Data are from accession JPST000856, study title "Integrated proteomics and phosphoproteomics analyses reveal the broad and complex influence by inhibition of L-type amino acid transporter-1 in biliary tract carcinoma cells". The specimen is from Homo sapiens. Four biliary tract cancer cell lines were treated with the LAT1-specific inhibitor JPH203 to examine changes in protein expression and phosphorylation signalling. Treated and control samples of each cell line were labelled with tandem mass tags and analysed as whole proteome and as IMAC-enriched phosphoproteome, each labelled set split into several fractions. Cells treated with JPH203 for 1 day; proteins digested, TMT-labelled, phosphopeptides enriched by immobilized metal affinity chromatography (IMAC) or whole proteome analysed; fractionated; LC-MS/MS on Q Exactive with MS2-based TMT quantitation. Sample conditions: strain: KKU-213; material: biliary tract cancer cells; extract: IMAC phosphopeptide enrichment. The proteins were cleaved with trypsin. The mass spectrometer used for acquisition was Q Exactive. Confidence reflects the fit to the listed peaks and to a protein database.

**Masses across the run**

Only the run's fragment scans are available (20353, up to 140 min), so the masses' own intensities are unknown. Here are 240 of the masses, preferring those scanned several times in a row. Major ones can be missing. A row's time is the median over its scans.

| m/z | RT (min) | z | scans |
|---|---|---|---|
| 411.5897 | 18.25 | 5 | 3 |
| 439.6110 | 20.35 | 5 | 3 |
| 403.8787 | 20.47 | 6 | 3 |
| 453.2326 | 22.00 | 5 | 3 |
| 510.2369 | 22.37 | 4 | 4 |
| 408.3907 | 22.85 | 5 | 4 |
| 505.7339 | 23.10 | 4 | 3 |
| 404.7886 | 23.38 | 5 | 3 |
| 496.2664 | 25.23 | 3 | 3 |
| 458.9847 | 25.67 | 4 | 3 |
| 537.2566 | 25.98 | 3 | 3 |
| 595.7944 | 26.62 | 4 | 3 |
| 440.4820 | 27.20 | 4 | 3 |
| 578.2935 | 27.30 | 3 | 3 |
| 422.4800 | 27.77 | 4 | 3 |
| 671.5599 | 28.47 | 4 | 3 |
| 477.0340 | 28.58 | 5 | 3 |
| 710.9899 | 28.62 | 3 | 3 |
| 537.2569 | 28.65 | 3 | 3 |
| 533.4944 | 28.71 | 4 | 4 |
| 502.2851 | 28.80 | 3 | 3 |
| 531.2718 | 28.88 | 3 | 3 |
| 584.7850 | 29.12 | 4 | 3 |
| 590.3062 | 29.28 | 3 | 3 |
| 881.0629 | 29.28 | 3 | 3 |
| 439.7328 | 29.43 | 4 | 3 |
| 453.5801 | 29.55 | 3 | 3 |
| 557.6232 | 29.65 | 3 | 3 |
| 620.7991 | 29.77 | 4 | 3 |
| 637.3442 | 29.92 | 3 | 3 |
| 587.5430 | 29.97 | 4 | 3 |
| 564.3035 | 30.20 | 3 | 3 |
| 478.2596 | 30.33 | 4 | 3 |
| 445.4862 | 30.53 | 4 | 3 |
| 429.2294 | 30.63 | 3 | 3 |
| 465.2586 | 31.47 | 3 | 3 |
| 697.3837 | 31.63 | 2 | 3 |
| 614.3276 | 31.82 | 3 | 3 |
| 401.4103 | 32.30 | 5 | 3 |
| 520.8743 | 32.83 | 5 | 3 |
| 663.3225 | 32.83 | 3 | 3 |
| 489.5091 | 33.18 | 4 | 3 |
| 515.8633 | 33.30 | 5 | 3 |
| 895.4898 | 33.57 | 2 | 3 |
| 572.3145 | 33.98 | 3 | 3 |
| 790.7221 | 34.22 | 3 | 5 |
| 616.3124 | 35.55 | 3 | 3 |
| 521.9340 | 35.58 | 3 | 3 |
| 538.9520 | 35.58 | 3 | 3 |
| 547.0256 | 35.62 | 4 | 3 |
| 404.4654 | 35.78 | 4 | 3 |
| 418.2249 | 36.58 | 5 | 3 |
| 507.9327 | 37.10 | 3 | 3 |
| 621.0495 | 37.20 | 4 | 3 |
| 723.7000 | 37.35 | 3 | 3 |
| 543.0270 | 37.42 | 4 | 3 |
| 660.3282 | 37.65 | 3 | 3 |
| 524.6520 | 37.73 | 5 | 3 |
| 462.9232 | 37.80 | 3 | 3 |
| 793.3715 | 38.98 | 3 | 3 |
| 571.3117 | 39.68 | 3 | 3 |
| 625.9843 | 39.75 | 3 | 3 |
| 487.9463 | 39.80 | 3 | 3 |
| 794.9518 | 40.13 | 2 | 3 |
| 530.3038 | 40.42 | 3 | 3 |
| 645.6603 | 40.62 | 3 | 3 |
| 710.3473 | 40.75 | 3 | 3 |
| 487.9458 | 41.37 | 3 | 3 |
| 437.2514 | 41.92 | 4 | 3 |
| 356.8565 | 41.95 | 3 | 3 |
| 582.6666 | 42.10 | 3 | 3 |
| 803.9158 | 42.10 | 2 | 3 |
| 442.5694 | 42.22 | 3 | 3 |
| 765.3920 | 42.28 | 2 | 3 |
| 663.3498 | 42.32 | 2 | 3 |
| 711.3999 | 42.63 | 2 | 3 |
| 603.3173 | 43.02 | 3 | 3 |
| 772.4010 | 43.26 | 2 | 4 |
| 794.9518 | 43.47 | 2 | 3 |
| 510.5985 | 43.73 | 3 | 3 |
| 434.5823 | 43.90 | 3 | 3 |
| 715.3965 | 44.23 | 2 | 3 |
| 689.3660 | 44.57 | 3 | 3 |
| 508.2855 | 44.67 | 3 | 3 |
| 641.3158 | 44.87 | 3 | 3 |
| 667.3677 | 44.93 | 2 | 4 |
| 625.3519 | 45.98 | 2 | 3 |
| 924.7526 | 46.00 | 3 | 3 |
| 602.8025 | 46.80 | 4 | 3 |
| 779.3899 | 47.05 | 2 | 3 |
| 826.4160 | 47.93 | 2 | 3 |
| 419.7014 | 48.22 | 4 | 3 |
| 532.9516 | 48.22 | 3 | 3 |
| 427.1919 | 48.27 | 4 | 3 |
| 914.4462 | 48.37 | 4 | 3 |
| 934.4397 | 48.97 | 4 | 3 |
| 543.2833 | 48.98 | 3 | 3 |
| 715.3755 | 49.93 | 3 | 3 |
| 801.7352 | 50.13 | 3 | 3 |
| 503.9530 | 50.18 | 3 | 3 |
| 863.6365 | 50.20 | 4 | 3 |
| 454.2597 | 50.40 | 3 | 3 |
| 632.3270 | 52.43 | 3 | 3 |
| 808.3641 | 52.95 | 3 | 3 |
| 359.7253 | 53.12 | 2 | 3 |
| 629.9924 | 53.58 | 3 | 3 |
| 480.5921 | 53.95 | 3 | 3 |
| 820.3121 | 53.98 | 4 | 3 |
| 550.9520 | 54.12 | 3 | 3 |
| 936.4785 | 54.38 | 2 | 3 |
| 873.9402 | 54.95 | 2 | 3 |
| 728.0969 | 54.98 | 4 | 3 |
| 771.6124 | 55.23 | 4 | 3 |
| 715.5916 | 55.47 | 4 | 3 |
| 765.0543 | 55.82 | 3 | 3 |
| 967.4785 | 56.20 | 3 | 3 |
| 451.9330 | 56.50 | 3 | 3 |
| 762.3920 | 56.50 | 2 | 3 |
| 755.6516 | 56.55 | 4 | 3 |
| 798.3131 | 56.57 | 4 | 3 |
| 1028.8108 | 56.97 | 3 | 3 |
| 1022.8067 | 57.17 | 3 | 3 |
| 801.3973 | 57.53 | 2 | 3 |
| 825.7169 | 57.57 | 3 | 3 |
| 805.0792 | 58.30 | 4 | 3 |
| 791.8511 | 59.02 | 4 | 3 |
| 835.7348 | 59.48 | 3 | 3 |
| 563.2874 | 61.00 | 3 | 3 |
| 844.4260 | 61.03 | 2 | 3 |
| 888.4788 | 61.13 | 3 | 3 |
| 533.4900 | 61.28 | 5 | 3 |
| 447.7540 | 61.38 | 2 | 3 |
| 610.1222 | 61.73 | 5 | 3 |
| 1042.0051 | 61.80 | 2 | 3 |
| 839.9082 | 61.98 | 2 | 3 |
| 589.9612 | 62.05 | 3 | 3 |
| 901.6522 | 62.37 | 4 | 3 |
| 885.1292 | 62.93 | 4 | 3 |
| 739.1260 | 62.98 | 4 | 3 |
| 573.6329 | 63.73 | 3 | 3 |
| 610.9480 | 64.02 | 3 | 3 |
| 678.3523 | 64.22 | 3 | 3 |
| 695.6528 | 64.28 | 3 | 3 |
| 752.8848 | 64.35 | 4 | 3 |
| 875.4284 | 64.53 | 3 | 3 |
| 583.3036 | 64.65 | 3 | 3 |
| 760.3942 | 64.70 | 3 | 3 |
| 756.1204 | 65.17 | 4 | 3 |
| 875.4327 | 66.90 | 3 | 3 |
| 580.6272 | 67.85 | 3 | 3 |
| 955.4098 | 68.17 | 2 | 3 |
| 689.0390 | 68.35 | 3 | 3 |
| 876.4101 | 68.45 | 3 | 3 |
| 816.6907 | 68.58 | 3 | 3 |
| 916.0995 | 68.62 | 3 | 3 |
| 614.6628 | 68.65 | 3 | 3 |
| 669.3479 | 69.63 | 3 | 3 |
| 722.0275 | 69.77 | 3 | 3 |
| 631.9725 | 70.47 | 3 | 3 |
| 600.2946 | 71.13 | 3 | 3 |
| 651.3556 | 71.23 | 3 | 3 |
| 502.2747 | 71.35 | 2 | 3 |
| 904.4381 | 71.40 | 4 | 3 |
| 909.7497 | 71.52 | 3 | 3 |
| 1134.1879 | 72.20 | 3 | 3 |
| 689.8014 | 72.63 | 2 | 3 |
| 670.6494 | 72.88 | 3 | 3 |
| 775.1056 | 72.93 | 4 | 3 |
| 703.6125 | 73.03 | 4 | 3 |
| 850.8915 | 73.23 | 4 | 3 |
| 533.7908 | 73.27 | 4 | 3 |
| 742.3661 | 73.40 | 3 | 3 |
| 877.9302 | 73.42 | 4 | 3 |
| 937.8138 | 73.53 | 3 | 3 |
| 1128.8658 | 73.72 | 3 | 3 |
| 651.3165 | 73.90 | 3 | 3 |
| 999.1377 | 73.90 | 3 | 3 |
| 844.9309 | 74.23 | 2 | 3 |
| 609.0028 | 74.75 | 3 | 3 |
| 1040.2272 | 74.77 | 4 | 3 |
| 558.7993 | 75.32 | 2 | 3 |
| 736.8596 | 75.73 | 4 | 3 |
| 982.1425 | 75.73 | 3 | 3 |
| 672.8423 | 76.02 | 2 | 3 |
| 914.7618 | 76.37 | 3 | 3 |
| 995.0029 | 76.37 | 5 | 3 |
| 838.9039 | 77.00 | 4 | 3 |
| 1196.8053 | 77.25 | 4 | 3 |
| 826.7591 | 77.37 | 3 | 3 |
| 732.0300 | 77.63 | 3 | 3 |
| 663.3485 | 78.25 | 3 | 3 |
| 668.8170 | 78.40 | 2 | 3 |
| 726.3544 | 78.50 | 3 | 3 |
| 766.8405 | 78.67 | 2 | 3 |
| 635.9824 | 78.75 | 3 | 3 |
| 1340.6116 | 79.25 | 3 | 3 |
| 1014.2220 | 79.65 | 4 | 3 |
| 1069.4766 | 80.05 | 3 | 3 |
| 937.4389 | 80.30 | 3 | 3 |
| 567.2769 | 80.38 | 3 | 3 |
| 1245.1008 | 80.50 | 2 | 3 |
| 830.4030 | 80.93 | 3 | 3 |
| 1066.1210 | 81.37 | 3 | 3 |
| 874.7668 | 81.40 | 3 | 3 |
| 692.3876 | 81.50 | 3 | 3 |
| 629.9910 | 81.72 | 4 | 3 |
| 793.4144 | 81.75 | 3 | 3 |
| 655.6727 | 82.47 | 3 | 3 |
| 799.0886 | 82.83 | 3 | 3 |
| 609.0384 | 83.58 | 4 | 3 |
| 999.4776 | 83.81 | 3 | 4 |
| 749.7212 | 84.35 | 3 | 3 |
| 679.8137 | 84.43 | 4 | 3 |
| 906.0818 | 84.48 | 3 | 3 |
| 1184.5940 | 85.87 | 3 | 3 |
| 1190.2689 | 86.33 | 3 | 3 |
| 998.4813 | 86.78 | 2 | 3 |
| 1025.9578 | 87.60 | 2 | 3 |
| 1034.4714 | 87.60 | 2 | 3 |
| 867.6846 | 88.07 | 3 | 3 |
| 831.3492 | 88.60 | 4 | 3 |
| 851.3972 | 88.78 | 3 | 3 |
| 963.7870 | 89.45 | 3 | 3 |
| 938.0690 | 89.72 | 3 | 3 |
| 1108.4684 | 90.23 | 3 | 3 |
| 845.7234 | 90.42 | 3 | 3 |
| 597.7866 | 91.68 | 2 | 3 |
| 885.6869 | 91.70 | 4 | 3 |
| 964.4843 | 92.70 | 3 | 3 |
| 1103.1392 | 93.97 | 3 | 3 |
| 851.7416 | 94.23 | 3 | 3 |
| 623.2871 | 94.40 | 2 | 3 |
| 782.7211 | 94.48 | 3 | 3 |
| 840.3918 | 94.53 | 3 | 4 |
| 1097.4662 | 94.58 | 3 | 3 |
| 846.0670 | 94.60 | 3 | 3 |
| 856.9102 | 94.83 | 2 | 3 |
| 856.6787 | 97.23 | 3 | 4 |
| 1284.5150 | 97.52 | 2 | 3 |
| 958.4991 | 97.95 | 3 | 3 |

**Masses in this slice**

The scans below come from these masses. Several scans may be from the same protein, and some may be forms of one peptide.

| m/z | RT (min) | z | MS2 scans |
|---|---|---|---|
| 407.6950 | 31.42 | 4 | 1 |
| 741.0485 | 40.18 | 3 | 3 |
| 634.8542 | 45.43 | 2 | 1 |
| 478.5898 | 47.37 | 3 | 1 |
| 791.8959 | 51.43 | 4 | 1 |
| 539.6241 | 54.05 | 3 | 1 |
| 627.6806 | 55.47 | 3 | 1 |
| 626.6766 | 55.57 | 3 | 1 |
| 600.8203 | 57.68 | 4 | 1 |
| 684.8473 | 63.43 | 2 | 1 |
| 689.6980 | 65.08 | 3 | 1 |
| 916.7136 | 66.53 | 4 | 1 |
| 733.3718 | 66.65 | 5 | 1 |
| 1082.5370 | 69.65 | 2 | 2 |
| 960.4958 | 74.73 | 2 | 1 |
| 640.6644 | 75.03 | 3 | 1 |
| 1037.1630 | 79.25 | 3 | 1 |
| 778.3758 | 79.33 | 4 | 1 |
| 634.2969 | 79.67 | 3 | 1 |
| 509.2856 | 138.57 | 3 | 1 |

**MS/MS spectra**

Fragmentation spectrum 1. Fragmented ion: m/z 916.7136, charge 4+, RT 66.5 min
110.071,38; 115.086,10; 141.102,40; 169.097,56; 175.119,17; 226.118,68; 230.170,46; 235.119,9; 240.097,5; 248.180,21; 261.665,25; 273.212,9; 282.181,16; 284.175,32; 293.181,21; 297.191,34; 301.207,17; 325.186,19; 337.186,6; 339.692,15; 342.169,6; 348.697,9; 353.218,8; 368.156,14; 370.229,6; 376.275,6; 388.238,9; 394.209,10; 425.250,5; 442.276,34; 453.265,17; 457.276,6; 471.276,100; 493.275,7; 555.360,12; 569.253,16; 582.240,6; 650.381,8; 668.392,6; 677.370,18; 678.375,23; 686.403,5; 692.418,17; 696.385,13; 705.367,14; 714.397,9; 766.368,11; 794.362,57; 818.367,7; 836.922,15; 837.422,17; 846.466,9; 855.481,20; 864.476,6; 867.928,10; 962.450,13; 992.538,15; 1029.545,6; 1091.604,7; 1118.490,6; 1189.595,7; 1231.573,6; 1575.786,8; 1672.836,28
Assignments: y1 +R (175.119); y4 +PVA (442.276); y5 +L (555.360); y6 +H (692.418); y7 +Y (855.481); y8 +H (992.538); y9 +V (1091.604); y13 (1575.786); y14 +P (1672.836); y14 2+ (836.922); b1 +(+229.16)-A (301.207); b2 +S (388.238); b3 +T(+79.97) (569.253); b5 +PQ (794.362); b7 +PA (962.450); y4-NH3 (425.250); b2-H2O (370.229); b3-H3PO4 (471.276); b5-H3PO4 (696.385); b7-H3PO4 (864.476); a1 (273.212); a5 (766.368); PA-CO internal (141.102); PA internal (169.097); PQ internal (226.118); HP internal (235.119); PAL internal (282.181); PAGV internal (325.186); PAPA internal (337.186); PALA internal (353.218); PQPA internal (394.209); PAPAGV internal (493.275); PPEEE internal (582.240); imm. H (110.071); tag ion (230.170); y14 2+ isotope (837.422)
Proposed peptide: (+229.16)-AST(+79.97)PQPAPAGVPALASQHPPEEEVHYHLPVAR via the M+1 peak [favoured]; (+229.16)-AST(+79.97)PQPAPAGVPALASQ(+0.98)HPPEEEVHYHLPVAR [outside chance]
The extra dalton could be deamidation or an isotope peak.

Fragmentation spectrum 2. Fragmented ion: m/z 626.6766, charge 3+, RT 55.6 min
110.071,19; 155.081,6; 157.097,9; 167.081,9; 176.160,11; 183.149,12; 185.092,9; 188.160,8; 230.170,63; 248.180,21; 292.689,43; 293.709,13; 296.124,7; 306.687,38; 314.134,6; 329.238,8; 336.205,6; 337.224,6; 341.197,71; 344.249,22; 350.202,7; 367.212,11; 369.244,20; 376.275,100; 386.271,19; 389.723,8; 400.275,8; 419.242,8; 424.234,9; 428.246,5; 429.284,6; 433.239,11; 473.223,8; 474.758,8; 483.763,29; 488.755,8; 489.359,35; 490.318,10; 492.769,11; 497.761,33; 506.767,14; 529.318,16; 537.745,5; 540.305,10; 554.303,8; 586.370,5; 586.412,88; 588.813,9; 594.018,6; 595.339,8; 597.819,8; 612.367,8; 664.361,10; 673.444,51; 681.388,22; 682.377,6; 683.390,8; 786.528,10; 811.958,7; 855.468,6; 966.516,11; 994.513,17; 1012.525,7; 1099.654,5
Assignments: y1 +K(+229.16) (376.275); y2 +I (489.359); y3 +P (586.412); y3 2+ (293.709); y4 +S (673.444); y4 2+ (337.224); y5 +I (786.528); y8 +PSE (1099.654); b1 +(+229.16)-R (386.271); b3 +PE (612.367); b3 2+ (306.687); b3-NH3 (595.339); b4-H3PO4 (681.388); b4-H3PO4 2+ (341.197); b5-H3PO4 2+ (389.723); b6-H3PO4 2+ (433.239); b6-H2O 2+ (473.223); b7-H3PO4 (994.513); b7-H3PO4 2+ (497.761); b7-H2O 2+ (537.745); b8-H3PO4 2+ (554.303); b9-H3PO4 2+ (597.819); parent-H3PO4 3+ (594.018); PS-CO internal (157.097); PS-H2O internal (167.081); PS internal (185.092); PSE-H2O internal (296.124); PSE internal (314.134); tag ion (230.170)
Proposed peptide: (+229.16)-RPES(+79.97)PSEISPIK(+229.16) [secure]

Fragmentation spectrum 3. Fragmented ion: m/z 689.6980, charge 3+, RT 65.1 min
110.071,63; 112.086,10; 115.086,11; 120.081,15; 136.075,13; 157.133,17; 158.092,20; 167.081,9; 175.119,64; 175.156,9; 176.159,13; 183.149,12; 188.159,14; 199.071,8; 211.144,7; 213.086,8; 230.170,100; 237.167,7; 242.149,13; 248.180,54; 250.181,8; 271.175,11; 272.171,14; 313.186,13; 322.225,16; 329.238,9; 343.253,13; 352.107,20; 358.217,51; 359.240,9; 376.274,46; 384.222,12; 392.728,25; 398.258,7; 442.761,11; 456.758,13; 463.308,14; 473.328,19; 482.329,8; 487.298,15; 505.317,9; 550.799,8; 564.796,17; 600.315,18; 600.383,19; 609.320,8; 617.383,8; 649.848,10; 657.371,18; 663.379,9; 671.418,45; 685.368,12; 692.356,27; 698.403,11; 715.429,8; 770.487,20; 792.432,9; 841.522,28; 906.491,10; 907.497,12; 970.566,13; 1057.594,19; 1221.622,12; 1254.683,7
Assignments: y1 +R (175.119); y3 +AI (359.240); y4 +Q (487.298); y5 +I (600.383); y6 +A (671.418); y7 +V (770.487); y8 +A (841.522); y9 +E (970.566); y10 +S (1057.594); b1 +(+229.16)-L (343.253); b2 2+ +R (250.181); b4 +TD (715.429); b4 2+ (358.217); y1-NH3 (158.092); y2-NH3 (271.175); y12-H3PO4 (1254.683); b2-NH3 (482.329); b4-NH3 (698.403); b5-H3PO4 2+ (392.728); b6-H3PO4 2+ (456.758); b8-H3PO4 2+ (564.796); b9-H3PO4 2+ (600.315); b10-H3PO4 2+ (649.848); b11-H3PO4 2+ (685.368); IQ internal (242.149); AIQ internal (313.186); AIQA internal (384.222); imm. R-NH3 (112.086); tag ion (230.170)
Proposed peptide: (+229.16)-LRTDS(+79.97)QSEAVAIQAIR [secure]

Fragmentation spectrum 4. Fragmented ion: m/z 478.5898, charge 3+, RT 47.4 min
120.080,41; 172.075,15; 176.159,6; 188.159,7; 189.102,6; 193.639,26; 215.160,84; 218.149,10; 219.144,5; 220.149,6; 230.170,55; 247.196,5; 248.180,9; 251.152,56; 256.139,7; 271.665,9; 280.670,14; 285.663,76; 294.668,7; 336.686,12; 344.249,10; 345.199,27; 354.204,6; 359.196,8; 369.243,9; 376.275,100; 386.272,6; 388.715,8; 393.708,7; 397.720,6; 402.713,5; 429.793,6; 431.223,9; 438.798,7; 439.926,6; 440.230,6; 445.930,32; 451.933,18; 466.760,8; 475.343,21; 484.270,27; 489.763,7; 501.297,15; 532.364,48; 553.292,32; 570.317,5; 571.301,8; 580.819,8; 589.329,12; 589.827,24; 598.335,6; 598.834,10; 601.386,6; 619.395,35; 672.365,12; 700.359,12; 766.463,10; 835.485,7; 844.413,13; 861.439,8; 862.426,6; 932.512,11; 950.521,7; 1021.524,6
Assignments: y1 +K(+229.16) (376.275); y2 +V (475.343); y3 +G (532.364); y4 +S (619.395); y5 +F (766.463); b1 +(+229.16)-R (386.272); b1 2+ (193.639); b2 +D (501.297); b2 2+ (251.152); y4-H2O (601.386); y6-H3PO4 (835.485); b2-NH3 (484.270); b3-H3PO4 (570.317); b3-H3PO4 2+ (285.663); b4-H3PO4 2+ (359.196); b5-H3PO4 2+ (402.713); b6-H3PO4 (861.439); b6-H3PO4 2+ (431.223); parent-H3PO4 3+ (445.930); imm. F (120.080); tag ion (230.170)
Proposed peptide: (+229.16)-RDS(+79.97)FSGVK(+229.16) [secure]

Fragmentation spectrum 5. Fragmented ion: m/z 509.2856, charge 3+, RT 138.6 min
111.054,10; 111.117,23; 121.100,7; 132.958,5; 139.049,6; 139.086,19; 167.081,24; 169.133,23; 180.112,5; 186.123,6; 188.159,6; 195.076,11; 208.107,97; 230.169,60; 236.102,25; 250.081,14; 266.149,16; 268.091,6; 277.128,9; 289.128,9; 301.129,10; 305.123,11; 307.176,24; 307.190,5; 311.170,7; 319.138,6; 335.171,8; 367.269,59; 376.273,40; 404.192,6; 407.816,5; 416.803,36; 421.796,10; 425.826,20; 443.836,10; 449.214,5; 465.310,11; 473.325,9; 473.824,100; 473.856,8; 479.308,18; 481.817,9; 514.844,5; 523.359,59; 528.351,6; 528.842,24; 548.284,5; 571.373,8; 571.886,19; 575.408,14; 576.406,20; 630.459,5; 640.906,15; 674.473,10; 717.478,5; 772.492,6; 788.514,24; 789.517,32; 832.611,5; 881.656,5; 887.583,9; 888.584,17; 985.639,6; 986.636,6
Assignments: y1 +K(+229.16) (376.273); y2 2+ +K(+229.16) (367.269); y3 2+ +V (416.803); y4 2+ +N (473.824); y5 2+ +V (523.359); y6 2+ +P (571.886); y4-NH3 2+ (465.310); y5-NH3 2+ (514.844); PVN internal (311.170); NVK(+229.16) internal (571.373); tag ion (230.169)
Proposed peptide: (+42.01)-SSS(+79.97)PVNVK(+229.16)K(+229.16) [favoured]; (+42.01)-SS(+79.97)SPVNVK(+229.16)K(+229.16) [outside chance]; (+42.01)-S(+79.97)SSPVNVK(+229.16)K(+229.16) [outside chance]
The site of the modification is ambiguous.

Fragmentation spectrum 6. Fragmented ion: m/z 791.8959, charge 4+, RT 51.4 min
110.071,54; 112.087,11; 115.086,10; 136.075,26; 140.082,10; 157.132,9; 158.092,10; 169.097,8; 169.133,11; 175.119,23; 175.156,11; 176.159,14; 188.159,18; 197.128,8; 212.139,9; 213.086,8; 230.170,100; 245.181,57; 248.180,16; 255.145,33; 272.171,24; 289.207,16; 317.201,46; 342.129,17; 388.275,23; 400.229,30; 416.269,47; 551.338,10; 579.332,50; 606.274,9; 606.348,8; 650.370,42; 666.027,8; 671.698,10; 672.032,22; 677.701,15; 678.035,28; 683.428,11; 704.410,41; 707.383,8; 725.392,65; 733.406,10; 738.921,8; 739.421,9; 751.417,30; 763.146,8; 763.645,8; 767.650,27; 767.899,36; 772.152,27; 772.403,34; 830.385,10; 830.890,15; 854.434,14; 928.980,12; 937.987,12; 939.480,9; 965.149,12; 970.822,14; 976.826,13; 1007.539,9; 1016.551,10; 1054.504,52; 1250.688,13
Assignments: y1 +R (175.119); y2 +P (272.171); y3 +Q (400.229); y6 +PVE (725.392); y7 +E (854.434); y8 2+ +K(+229.16) (606.348); y10 2+ +PV (704.410); b1 +(+229.16)-S (317.201); b2 +V (416.269); b3 +Y (579.332); b4 +A (650.370); b5 +T (751.417); b7 +MG (939.480); b8 +D (1054.504); y1-NH3 (158.092); y2-NH3 (255.145); y6-H2O (707.383); y11-H3PO4 2+ (738.921); b5-H2O (733.406); b13-H3PO4 2+ (830.385); a1 (289.207); a2 (388.275); a3 (551.338); PV-CO internal (169.133); PV internal (197.128); PVK(+229.16)E internal (683.428); imm. H (110.071); imm. R-NH3 (112.087); imm. Y (136.075); tag ion (230.170); y11-H3PO4 2+ isotope (739.421); b13-H3PO4 2+ isotope (830.890)
Proposed peptide: (+229.16)-SVYATMGDHENRS(+79.97)PVK(+229.16)EPVEQPR [secure]

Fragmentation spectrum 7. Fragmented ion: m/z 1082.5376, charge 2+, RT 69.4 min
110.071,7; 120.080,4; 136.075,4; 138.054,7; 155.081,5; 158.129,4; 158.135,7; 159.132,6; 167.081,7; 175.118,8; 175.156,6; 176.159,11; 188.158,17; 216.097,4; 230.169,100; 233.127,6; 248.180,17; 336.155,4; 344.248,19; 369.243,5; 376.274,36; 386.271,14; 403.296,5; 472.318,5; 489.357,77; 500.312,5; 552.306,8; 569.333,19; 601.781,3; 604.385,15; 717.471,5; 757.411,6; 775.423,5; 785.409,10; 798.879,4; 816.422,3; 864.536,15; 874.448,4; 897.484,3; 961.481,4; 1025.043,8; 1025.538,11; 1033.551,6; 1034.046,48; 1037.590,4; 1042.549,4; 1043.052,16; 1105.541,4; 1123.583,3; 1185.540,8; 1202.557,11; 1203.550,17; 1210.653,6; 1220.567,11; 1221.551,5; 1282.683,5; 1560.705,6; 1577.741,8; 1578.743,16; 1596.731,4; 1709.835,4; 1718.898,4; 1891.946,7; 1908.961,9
Assignments: y1 +K(+229.16) (376.274); y2 +L (489.357); y3 +D (604.385); y4 +L (717.471); y5 +F (864.536); y9 (1210.653); b1 +(+229.16)-R (386.271); b2 +N (500.312); b3-H3PO4 (569.333); b5-H3PO4 (785.409); b10-H3PO4 (1202.557); b10-H3PO4 2+ (601.781); b13-H3PO4 (1577.741); a2 (472.318); parent-H3PO4 2+ (1033.551); imm. F (120.080); tag ion (230.169)
Proposed peptide: (+229.16)-RNS(+79.97)SEASSGDFLDLK(+229.16) [probable]

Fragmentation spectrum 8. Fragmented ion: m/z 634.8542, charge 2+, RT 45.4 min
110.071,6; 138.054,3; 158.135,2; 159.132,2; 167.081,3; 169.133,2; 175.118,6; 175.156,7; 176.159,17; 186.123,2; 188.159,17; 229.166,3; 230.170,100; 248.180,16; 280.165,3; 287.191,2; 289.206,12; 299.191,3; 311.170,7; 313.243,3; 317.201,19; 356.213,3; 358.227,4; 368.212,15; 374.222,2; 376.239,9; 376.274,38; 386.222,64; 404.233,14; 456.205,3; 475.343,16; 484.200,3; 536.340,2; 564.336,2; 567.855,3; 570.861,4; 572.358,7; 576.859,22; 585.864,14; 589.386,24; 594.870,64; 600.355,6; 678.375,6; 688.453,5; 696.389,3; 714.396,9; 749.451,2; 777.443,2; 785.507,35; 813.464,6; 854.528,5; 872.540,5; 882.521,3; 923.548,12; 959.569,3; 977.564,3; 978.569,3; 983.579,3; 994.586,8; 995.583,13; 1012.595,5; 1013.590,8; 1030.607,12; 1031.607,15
Assignments: y1 +K(+229.16) (376.274); y2 +V (475.343); y3 +N (589.386); y4 +V (688.453); y5 +P (785.507); b1 +(+229.16)-S (317.201); b2 +S(+79.97) (484.200); y3-NH3 (572.358); y6-H3PO4 (854.528); b2-H3PO4 (386.222); b5-H3PO4 (696.389); a1 (289.206); a2 (456.205); parent-H3PO4 2+ (585.864); PVN internal (311.170); tag ion (230.170)
Proposed peptide: (+229.16)-SS(+79.97)PVNVK(+229.16) [probable]

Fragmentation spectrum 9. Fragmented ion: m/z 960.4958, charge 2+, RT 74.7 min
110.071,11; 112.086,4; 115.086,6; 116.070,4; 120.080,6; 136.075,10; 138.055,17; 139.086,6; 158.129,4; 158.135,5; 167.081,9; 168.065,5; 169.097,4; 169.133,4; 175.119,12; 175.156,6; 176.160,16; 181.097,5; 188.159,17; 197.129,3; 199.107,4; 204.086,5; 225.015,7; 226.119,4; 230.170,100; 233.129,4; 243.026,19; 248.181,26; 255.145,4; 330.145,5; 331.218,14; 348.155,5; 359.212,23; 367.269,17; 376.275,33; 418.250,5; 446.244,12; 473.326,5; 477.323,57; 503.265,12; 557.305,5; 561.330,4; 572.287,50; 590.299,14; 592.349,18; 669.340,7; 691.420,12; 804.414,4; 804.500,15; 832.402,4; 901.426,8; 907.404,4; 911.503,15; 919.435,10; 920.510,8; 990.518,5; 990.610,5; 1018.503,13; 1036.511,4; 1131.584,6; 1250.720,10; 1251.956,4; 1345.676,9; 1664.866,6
Assignments: y1 +K(+229.16) (376.275); y2 +T (477.323); y3 +D (592.349); y4 +V (691.420); y5 +L (804.500); y7 +SV (990.610); y9 +PY (1250.720); b1 +(+229.16)-E (359.212); b2 +S (446.244); b3 +G (503.265); b4-H3PO4 (572.287); b5-H3PO4 (669.340); b6-H3PO4 (832.402); b7-H3PO4 (919.435); b8-H3PO4 (1018.503); b9-H3PO4 (1131.584); b11-H3PO4 (1345.676); a1 (331.218); a2 (418.250); parent-H3PO4 2+ (911.503); PYS-H2O internal (330.145); PYS internal (348.155); imm. Y (136.075); tag ion (230.170)
Proposed peptide: (+229.16)-ESGS(+79.97)PYSVLVDTK(+229.16) [probable]

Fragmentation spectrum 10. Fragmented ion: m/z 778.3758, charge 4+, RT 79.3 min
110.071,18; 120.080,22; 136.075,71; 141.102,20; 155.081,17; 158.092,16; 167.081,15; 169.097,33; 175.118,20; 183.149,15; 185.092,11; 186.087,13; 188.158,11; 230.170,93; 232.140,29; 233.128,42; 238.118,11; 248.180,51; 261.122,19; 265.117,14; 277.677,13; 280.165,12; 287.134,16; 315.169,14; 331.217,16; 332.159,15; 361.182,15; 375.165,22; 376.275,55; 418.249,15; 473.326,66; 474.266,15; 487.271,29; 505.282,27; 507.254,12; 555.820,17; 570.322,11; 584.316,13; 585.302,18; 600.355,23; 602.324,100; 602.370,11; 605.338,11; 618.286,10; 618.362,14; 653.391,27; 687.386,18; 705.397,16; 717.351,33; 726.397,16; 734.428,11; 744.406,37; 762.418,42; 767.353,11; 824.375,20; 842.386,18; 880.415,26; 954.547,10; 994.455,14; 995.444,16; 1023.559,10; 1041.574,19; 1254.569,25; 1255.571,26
Assignments: y1 +R (175.118); y2 +G (232.140); y3 +E (361.182); y4 +L (474.266); y5 +Q (602.324); y6 +N(+0.98) (717.351); y7 +Y (880.415); y8 +N (994.455); y10 +PY (1254.569); b1 +(+229.16)-T (331.217); b2 +S (418.249); b3 +S (505.282); b4 +I (618.362); b5 +S (705.397); b6 +G (762.418); y1-NH3 (158.092); y5-H2O (584.316); y5-NH3 (585.302); b3-H2O (487.271); b4-H2O (600.355); b5-H2O (687.386); b6-H2O (744.406); b8-H2O (954.547); b9-H3PO4 (1041.574); PA-CO internal (141.102); GP internal (155.081); PA internal (169.097); GQ internal (186.087); PY-CO internal (233.128); PY internal (261.122); YT internal (265.117); TGQ internal (287.134); PAY internal (332.159); PYN internal (375.165); PAYTGQ internal (618.286); imm. Y (136.075); tag ion (230.170); y10 isotope (1255.571)
Proposed peptide: (+229.16)-TSSISGPLS(+79.97)PAYTGQVPYNYN(+0.98)QLEGR via the M+1 peak [probable]

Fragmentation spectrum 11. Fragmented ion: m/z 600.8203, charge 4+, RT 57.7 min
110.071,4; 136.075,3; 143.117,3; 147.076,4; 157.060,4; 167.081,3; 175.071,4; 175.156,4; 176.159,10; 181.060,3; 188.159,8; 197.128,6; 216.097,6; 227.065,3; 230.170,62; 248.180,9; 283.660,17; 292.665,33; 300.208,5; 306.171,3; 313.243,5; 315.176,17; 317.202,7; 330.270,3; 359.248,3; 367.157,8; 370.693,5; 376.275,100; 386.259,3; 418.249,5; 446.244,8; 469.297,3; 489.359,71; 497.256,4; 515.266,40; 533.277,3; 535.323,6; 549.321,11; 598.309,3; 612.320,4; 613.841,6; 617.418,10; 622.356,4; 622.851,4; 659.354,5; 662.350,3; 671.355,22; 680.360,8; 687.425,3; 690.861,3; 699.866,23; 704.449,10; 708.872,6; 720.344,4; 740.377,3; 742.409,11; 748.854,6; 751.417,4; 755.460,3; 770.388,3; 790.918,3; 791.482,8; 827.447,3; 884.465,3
Assignments: y1 +K(+229.16) (376.275); y2 +L (489.359); y3 +Q (617.418); y4 +S (704.449); y5 +S (791.482); b1 +(+229.16)-S (317.202); b2 +E (446.244); b6 2+ (598.309); b8 2+ +ED (720.344); b9 2+ +G (748.854); y1-NH3 (359.248); y4-NH3 (687.425); b3-H3PO4 (515.266); b4-H3PO4 (612.320); b5-H3PO4 (740.377); b6-H3PO4 2+ (549.321); b7-H3PO4 2+ (613.841); b8-H3PO4 2+ (671.355); b9-H3PO4 2+ (699.866); a2 (418.249); SS-CO internal (147.076); SS-H2O internal (157.060); SS internal (175.071); SQ internal (216.097); K(+229.16)EDG internal (659.354); PQK(+229.16)ED internal (827.447); PQK(+229.16)EDG internal (884.465); tag ion (230.170)
Proposed peptide: (+229.16)-SES(+79.97)PQK(+229.16)EDGLSSQLK(+229.16) [secure]

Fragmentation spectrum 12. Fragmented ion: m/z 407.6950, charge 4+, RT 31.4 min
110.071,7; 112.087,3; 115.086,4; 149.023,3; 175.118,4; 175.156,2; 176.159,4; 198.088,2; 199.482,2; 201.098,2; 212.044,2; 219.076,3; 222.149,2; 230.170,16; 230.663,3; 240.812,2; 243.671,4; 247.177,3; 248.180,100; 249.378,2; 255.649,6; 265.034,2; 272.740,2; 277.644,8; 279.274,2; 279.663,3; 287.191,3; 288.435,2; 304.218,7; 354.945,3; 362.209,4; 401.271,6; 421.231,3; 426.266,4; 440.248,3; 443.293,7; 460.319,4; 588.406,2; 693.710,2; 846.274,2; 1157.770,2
Assignments: -
Proposed peptide: unassigned

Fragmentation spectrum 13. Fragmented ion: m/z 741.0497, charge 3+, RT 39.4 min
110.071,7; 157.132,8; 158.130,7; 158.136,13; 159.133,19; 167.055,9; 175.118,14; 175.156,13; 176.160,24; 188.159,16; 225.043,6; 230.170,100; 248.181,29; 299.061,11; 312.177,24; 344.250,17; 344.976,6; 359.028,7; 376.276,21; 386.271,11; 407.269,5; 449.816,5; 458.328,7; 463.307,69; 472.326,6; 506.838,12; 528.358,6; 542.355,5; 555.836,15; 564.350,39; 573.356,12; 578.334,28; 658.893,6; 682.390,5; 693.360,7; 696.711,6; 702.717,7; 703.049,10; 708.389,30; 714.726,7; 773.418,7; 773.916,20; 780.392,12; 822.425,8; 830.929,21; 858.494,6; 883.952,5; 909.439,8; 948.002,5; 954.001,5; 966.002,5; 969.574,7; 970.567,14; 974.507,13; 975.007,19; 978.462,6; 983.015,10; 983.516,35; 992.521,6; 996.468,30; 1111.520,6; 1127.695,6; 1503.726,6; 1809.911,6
Assignments: y1 +K(+229.16) (376.276); y2 +S (463.307); y3 +D (578.334); y4 +D (693.360); y5 +S (780.392); y6 +E (909.439); y7 +S (996.468); b1 +(+229.16)-R (386.271); b4 2+ +K(+229.16)SL (472.326); y7-H2O (978.462); b3-NH3 2+ (407.269); b5-H3PO4 2+ (506.838); b6-H3PO4 (1127.695); b6-H3PO4 2+ (564.350); b10-H3PO4 2+ (773.418); b11-H3PO4 2+ (830.929); parent-H3PO4 3+ (708.389); tag ion (230.170)
Proposed peptide: (+229.16)-RK(+229.16)SLS(+79.97)DSESDDSK(+229.16) [probable]

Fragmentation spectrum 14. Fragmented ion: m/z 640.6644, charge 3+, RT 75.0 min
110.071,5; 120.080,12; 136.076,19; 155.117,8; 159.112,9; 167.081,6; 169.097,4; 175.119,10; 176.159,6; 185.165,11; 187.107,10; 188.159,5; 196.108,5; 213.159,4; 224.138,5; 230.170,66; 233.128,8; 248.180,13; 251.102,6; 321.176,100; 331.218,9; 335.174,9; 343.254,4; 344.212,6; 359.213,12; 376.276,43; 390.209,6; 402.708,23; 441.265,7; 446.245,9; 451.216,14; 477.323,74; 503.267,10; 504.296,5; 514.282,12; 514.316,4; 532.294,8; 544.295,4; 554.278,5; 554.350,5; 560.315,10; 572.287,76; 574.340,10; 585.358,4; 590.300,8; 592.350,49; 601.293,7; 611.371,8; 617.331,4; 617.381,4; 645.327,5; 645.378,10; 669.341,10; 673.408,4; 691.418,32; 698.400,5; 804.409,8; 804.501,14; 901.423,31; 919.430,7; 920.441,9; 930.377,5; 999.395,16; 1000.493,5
Same neutral mass as scan 9, in a different charge state and at about the same time. The peaks in common include scan 9's b1, b2, b3, y1, y2, y3, y4 and y5.
Assignments: y1 +K(+229.16) (376.276); y2 +T (477.323); y3 +D (592.350); y4 +V (691.418); y5 +L (804.501); b1 +(+229.16)-E (359.213); b2 +S (446.245); b3 +G (503.267); b6 +S(+79.97)PY (930.377); y3-H2O (574.340); y4-H2O (673.408); b4-H3PO4 (572.287); b5-H3PO4 (669.341); b7-H3PO4 (919.430); b7-H2O (999.395); a1 (331.218); SV-CO internal (159.112); SV-H2O internal (169.097); VL-CO internal (185.165); SV internal (187.107); VL internal (213.159); YS internal (251.102); imm. Y (136.076); tag ion (230.170)
Proposed peptide: (+229.16)-ESGS(+79.97)PYSVLVDTK(+229.16) [probable]

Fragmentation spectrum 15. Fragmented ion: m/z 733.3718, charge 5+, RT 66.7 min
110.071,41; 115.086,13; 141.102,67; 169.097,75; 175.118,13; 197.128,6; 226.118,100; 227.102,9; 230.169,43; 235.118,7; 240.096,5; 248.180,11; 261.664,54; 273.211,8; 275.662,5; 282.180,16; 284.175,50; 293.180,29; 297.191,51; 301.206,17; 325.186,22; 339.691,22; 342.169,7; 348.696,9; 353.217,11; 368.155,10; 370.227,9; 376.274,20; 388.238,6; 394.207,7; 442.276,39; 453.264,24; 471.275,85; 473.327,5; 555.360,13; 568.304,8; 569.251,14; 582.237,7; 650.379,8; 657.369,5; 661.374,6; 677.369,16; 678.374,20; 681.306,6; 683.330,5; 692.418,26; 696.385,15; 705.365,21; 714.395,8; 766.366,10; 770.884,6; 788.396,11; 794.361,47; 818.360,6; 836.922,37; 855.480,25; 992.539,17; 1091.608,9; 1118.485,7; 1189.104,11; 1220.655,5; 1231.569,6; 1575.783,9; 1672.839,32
Assignments: y1 +R (175.118); y4 +PVA (442.276); y5 +L (555.360); y6 +H (692.418); y7 +Y (855.480); y8 +H (992.539); y9 +V (1091.608); y10 +E (1220.655); y13 +PEE (1575.783); y13 2+ (788.396); y14 +P (1672.839); y14 2+ (836.922); y21 2+ (1189.104); b1 +(+229.16)-A (301.206); b2 +S (388.238); b3 +T(+79.97) (569.251); b5 +PQ (794.361); b2-H2O (370.227); b3-H3PO4 (471.275); b5-H3PO4 (696.385); a1 (273.211); a5 (766.366); PAG internal (226.118); PAL internal (282.180); PAGV internal (325.186); PALA internal (353.217); PQPA internal (394.207); PALASQ internal (568.304); PPEEE internal (582.237); PPEEEV internal (681.306); imm. H (110.071); tag ion (230.169)
Proposed peptide: (+229.16)-AST(+79.97)PQPAPAGVPALASQHPPEEEVHYHLPVAR [probable]

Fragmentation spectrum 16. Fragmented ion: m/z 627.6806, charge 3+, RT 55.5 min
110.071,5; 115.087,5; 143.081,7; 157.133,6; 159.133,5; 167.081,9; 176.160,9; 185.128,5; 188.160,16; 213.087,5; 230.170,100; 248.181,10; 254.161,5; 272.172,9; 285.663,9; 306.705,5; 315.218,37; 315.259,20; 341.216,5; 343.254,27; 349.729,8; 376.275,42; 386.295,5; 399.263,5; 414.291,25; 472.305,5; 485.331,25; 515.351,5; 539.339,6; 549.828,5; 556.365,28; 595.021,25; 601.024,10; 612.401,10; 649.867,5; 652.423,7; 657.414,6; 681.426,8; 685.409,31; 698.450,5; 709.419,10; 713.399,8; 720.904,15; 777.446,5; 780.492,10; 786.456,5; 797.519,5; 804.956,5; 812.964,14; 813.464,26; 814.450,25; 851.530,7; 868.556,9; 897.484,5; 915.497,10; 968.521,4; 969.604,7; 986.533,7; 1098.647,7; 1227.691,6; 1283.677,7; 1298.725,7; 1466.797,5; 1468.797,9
Assignments: y1 +K(+229.16) (376.275); y3 2+ +PR (315.218); b1 +(+229.16)-L (343.254); b2 +A (414.291); b3 +A (485.331); b4 +A (556.365); b5 +E (685.409); b6 +E (814.450); b7 +T (915.497); b8 +A (986.533); y2-NH3 (515.351); y3-NH3 (612.401); y3-NH3 2+ (306.705); y4-H3PO4 (698.450); y4-H3PO4 2+ (349.729); y5-H3PO4 (797.519); y5-H3PO4 2+ (399.263); y6-H3PO4 (868.556); y7-H3PO4 (969.604); y8-H3PO4 (1098.647); y8-H3PO4 2+ (549.828); y9-H3PO4 (1227.691); y10-H3PO4 (1298.725); y10-H3PO4 2+ (649.867); y12-H3PO4 2+ (720.904); b7-H2O (897.484); b8-H2O (968.521); a1 (315.259); a2 (386.295); a5 (657.414); a6 (786.456); parent-H3PO4 3+ (595.021); AA-CO internal (115.087); AA internal (143.081); PR internal (254.161); tag ion (230.170)
Proposed peptide: (+229.16)-LAAAEETAVS(+79.97)PRK(+229.16) [secure]

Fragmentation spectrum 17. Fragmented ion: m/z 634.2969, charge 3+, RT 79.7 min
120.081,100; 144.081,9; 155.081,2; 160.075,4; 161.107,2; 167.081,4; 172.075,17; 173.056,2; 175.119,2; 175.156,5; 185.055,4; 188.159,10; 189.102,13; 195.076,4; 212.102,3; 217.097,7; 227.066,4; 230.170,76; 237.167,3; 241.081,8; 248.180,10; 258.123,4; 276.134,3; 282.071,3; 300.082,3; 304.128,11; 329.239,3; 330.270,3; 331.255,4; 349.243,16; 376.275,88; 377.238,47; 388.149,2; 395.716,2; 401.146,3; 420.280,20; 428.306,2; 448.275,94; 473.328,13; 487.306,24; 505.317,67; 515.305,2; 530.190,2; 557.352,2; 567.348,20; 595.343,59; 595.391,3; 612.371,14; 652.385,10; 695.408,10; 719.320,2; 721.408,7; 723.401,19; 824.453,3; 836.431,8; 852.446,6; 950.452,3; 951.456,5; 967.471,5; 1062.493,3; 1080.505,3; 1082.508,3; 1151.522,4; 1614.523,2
Assignments: y1 +K(+229.16) (376.275); y2 +E (505.317); y3 +F (652.385); b1 +(+229.16)-F (377.238); b2 +A (448.275); b3 +F (595.343); b4 +Q (723.401); b5 +E (852.446); b6 +D (967.471); y2-H2O (487.306); y4-H3PO4 (721.408); y5-H3PO4 (836.431); y6-H3PO4 (951.456); y7-H3PO4 (1080.505); b6-NH3 (950.452); b8-H3PO4 (1151.522); a1 (349.243); a2 (420.280); a3 (567.348); a4 (695.408); a5 (824.453); FQ internal (276.134); imm. F (120.081); tag ion (230.170)
Proposed peptide: (+229.16)-FAFQEDDS(+79.97)FEK(+229.16) [secure]

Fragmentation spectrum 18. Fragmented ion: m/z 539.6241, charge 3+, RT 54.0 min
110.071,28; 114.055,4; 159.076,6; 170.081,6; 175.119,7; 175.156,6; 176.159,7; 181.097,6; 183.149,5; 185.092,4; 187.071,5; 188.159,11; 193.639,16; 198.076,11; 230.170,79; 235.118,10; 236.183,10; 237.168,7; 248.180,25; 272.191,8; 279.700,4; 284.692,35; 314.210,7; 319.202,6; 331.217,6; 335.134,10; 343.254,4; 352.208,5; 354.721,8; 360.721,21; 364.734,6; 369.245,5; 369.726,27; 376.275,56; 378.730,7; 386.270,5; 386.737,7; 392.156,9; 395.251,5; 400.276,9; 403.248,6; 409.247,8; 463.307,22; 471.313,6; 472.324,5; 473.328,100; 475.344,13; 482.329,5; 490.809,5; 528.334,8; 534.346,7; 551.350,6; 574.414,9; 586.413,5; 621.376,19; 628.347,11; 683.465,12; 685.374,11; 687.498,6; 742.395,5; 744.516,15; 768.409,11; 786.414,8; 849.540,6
Assignments: y1 +K(+229.16) (376.275); y2 +P (473.328); y2 2+ (237.168); y3 +L (586.413); y4 +P (683.465); b1 +(+229.16)-R (386.270); b1 2+ (193.639); b2-NH3 (482.329); b3-H3PO4 2+ (284.692); T(+79.97)PL internal (392.156); tag ion (230.170)
Proposed peptide: (+229.16)-RLS(+79.97)ST(+79.97)PLPK(+229.16) [favoured]; (+229.16)-RLS(+79.97)S(+79.97)TPLPK(+229.16) [outside chance]
The site of the modification is ambiguous.

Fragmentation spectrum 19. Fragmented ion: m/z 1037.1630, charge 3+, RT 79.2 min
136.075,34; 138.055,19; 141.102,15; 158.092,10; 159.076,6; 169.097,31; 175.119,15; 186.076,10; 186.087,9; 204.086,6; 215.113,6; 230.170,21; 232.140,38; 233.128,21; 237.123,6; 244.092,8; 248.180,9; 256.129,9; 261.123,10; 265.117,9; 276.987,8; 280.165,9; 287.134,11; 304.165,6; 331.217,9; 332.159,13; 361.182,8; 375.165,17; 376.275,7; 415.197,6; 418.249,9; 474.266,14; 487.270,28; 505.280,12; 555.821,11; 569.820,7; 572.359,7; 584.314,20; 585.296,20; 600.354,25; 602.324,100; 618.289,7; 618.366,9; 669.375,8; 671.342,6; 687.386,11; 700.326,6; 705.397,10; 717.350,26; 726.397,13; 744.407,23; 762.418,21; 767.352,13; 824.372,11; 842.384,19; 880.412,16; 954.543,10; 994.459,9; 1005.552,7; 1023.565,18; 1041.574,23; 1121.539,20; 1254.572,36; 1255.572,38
Assignments: y1 +R (175.119); y2 +G (232.140); y3 +E (361.182); y4 +L (474.266); y5 +Q (602.324); y6 +N(+0.98) (717.350); y7 +Y (880.412); y8 +N (994.459); b1 +(+229.16)-T (331.217); b2 +S (418.249); b3 +S (505.280); b4 +I (618.366); b5 +S (705.397); b6 +G (762.418); y1-NH3 (158.092); y2-NH3 (215.113); y5-H2O (584.314); y5-NH3 (585.296); y6-NH3 (700.326); b3-H2O (487.270); b4-H2O (600.354); b5-H2O (687.386); b6-H2O (744.407); b8-H2O (954.543); b9-H2O (1041.574); PA-CO internal (141.102); TG internal (159.076); PA internal (169.097); GQ internal (186.087); YT-CO internal (237.123); N(+0.98)Q internal (244.092); SPA internal (256.129); YT internal (265.117); TGQ internal (287.134); PAY internal (332.159); PAYTGQ internal (618.289); imm. Y (136.075); tag ion (230.170)
Proposed peptide: (+229.16)-TSSISGPLSPAYTGQVPY(+79.97)NYN(+0.98)QLEGR [probable]

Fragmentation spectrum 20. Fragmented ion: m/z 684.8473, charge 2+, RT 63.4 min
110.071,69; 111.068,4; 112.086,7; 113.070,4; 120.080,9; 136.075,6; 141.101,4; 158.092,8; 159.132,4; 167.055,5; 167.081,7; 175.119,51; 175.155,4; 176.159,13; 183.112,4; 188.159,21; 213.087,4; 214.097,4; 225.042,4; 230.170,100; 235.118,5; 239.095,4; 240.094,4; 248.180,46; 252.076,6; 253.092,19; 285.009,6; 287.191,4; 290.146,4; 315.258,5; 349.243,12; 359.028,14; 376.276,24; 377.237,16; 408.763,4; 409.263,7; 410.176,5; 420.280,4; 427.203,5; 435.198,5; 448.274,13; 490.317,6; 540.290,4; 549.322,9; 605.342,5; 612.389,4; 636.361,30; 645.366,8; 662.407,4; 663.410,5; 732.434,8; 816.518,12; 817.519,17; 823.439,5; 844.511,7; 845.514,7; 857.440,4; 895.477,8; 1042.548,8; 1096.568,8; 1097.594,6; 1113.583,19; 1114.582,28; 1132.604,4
Assignments: y1 +R (175.119); y2 +D (290.146); y3 +H (427.203); y4 +L (540.290); b1 +(+229.16)-F (377.237); b2 +A (448.274); b3 +T (549.322); b4 +L (662.407); y1-NH3 (158.092); y3-NH3 (410.176); y7-H3PO4 (823.439); b6-H3PO4 (844.511); a1 (349.243); a2 (420.280); imm. H (110.071); imm. R-NH3 (112.086); imm. F (120.080); tag ion (230.170); b6-H3PO4 isotope (845.514)
Proposed peptide: (+229.16)-FATLS(+79.97)LHDR [secure]

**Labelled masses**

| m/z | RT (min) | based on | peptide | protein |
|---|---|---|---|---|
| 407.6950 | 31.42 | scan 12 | not assigned | - |
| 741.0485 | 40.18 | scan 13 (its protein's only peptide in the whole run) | (+229.16)-RK(+229.16)SLS(+79.97)DSESDDSK(+229.16) | CBX3 (rests on one peptide) |
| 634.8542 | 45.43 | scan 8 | (+229.16)-SS(+79.97)PVNVK(+229.16) | HNRNPU |
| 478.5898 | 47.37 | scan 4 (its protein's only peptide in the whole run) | (+229.16)-RDS(+79.97)FSGVK(+229.16) | ARID5B (rests on one peptide) |
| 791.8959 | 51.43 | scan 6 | (+229.16)-SVYATMGDHENRS(+79.97)PVK(+229.16)EPVEQPR | SPEN |
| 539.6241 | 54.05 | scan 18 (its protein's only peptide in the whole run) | (+229.16)-RLS(+79.97)ST(+79.97)PLPK(+229.16) (site uncertain) | OFD1 (rests on one peptide) |
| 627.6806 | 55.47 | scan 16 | (+229.16)-LAAAEETAVS(+79.97)PRK(+229.16) | PAXX |
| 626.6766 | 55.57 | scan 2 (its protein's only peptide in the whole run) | (+229.16)-RPES(+79.97)PSEISPIK(+229.16) | WAPL (rests on one peptide) |
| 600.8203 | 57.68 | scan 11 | (+229.16)-SES(+79.97)PQK(+229.16)EDGLSSQLK(+229.16) | SPEN |
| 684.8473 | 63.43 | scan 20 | (+229.16)-FATLS(+79.97)LHDR | WDR20 |
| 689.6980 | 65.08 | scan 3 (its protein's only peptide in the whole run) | (+229.16)-LRTDS(+79.97)QSEAVAIQAIR | AGAP2 (rests on one peptide) |
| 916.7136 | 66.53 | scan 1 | (+229.16)-AST(+79.97)PQPAPAGVPALASQHPPEEEVHYHLPVAR via the M+1 peak (uncertain) | SPEN |
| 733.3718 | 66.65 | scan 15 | (+229.16)-AST(+79.97)PQPAPAGVPALASQHPPEEEVHYHLPVAR | SPEN |
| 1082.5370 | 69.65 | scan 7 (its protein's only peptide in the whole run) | (+229.16)-RNS(+79.97)SEASSGDFLDLK(+229.16) | JPT1 (rests on one peptide) |
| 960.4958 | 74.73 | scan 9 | (+229.16)-ESGS(+79.97)PYSVLVDTK(+229.16) | ZNF652 |
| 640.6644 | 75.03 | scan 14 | (+229.16)-ESGS(+79.97)PYSVLVDTK(+229.16) | ZNF652 |
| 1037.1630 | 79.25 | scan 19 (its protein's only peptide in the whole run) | (+229.16)-TSSISGPLSPAYTGQVPY(+79.97)NYN(+0.98)QLEGR | SPTBN1 (rests on one peptide) |
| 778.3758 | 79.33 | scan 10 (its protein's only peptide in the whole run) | (+229.16)-TSSISGPLS(+79.97)PAYTGQVPYNYN(+0.98)QLEGR via the M+1 peak | SPTBN1 (rests on one peptide) |
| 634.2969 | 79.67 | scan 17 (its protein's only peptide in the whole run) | (+229.16)-FAFQEDDS(+79.97)FEK(+229.16) | MTFR2 (rests on one peptide) |
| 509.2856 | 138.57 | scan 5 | (+42.01)-SSS(+79.97)PVNVK(+229.16)K(+229.16) (site uncertain) | HNRNPU |

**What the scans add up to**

- Scans 1, 6, 11 and 15: 3 peptides of Msx2-interacting protein (SPEN, Q96T58). These scans cover residues 1906-1928, 2124-2138 and 3137-3168 of its 3664 residues.
- Scans 5 and 8: 2 peptides of Heterogeneous nuclear ribonucleoprotein U (HNRNPU, Q00839). These scans cover residues 2-10 of its 825 residues.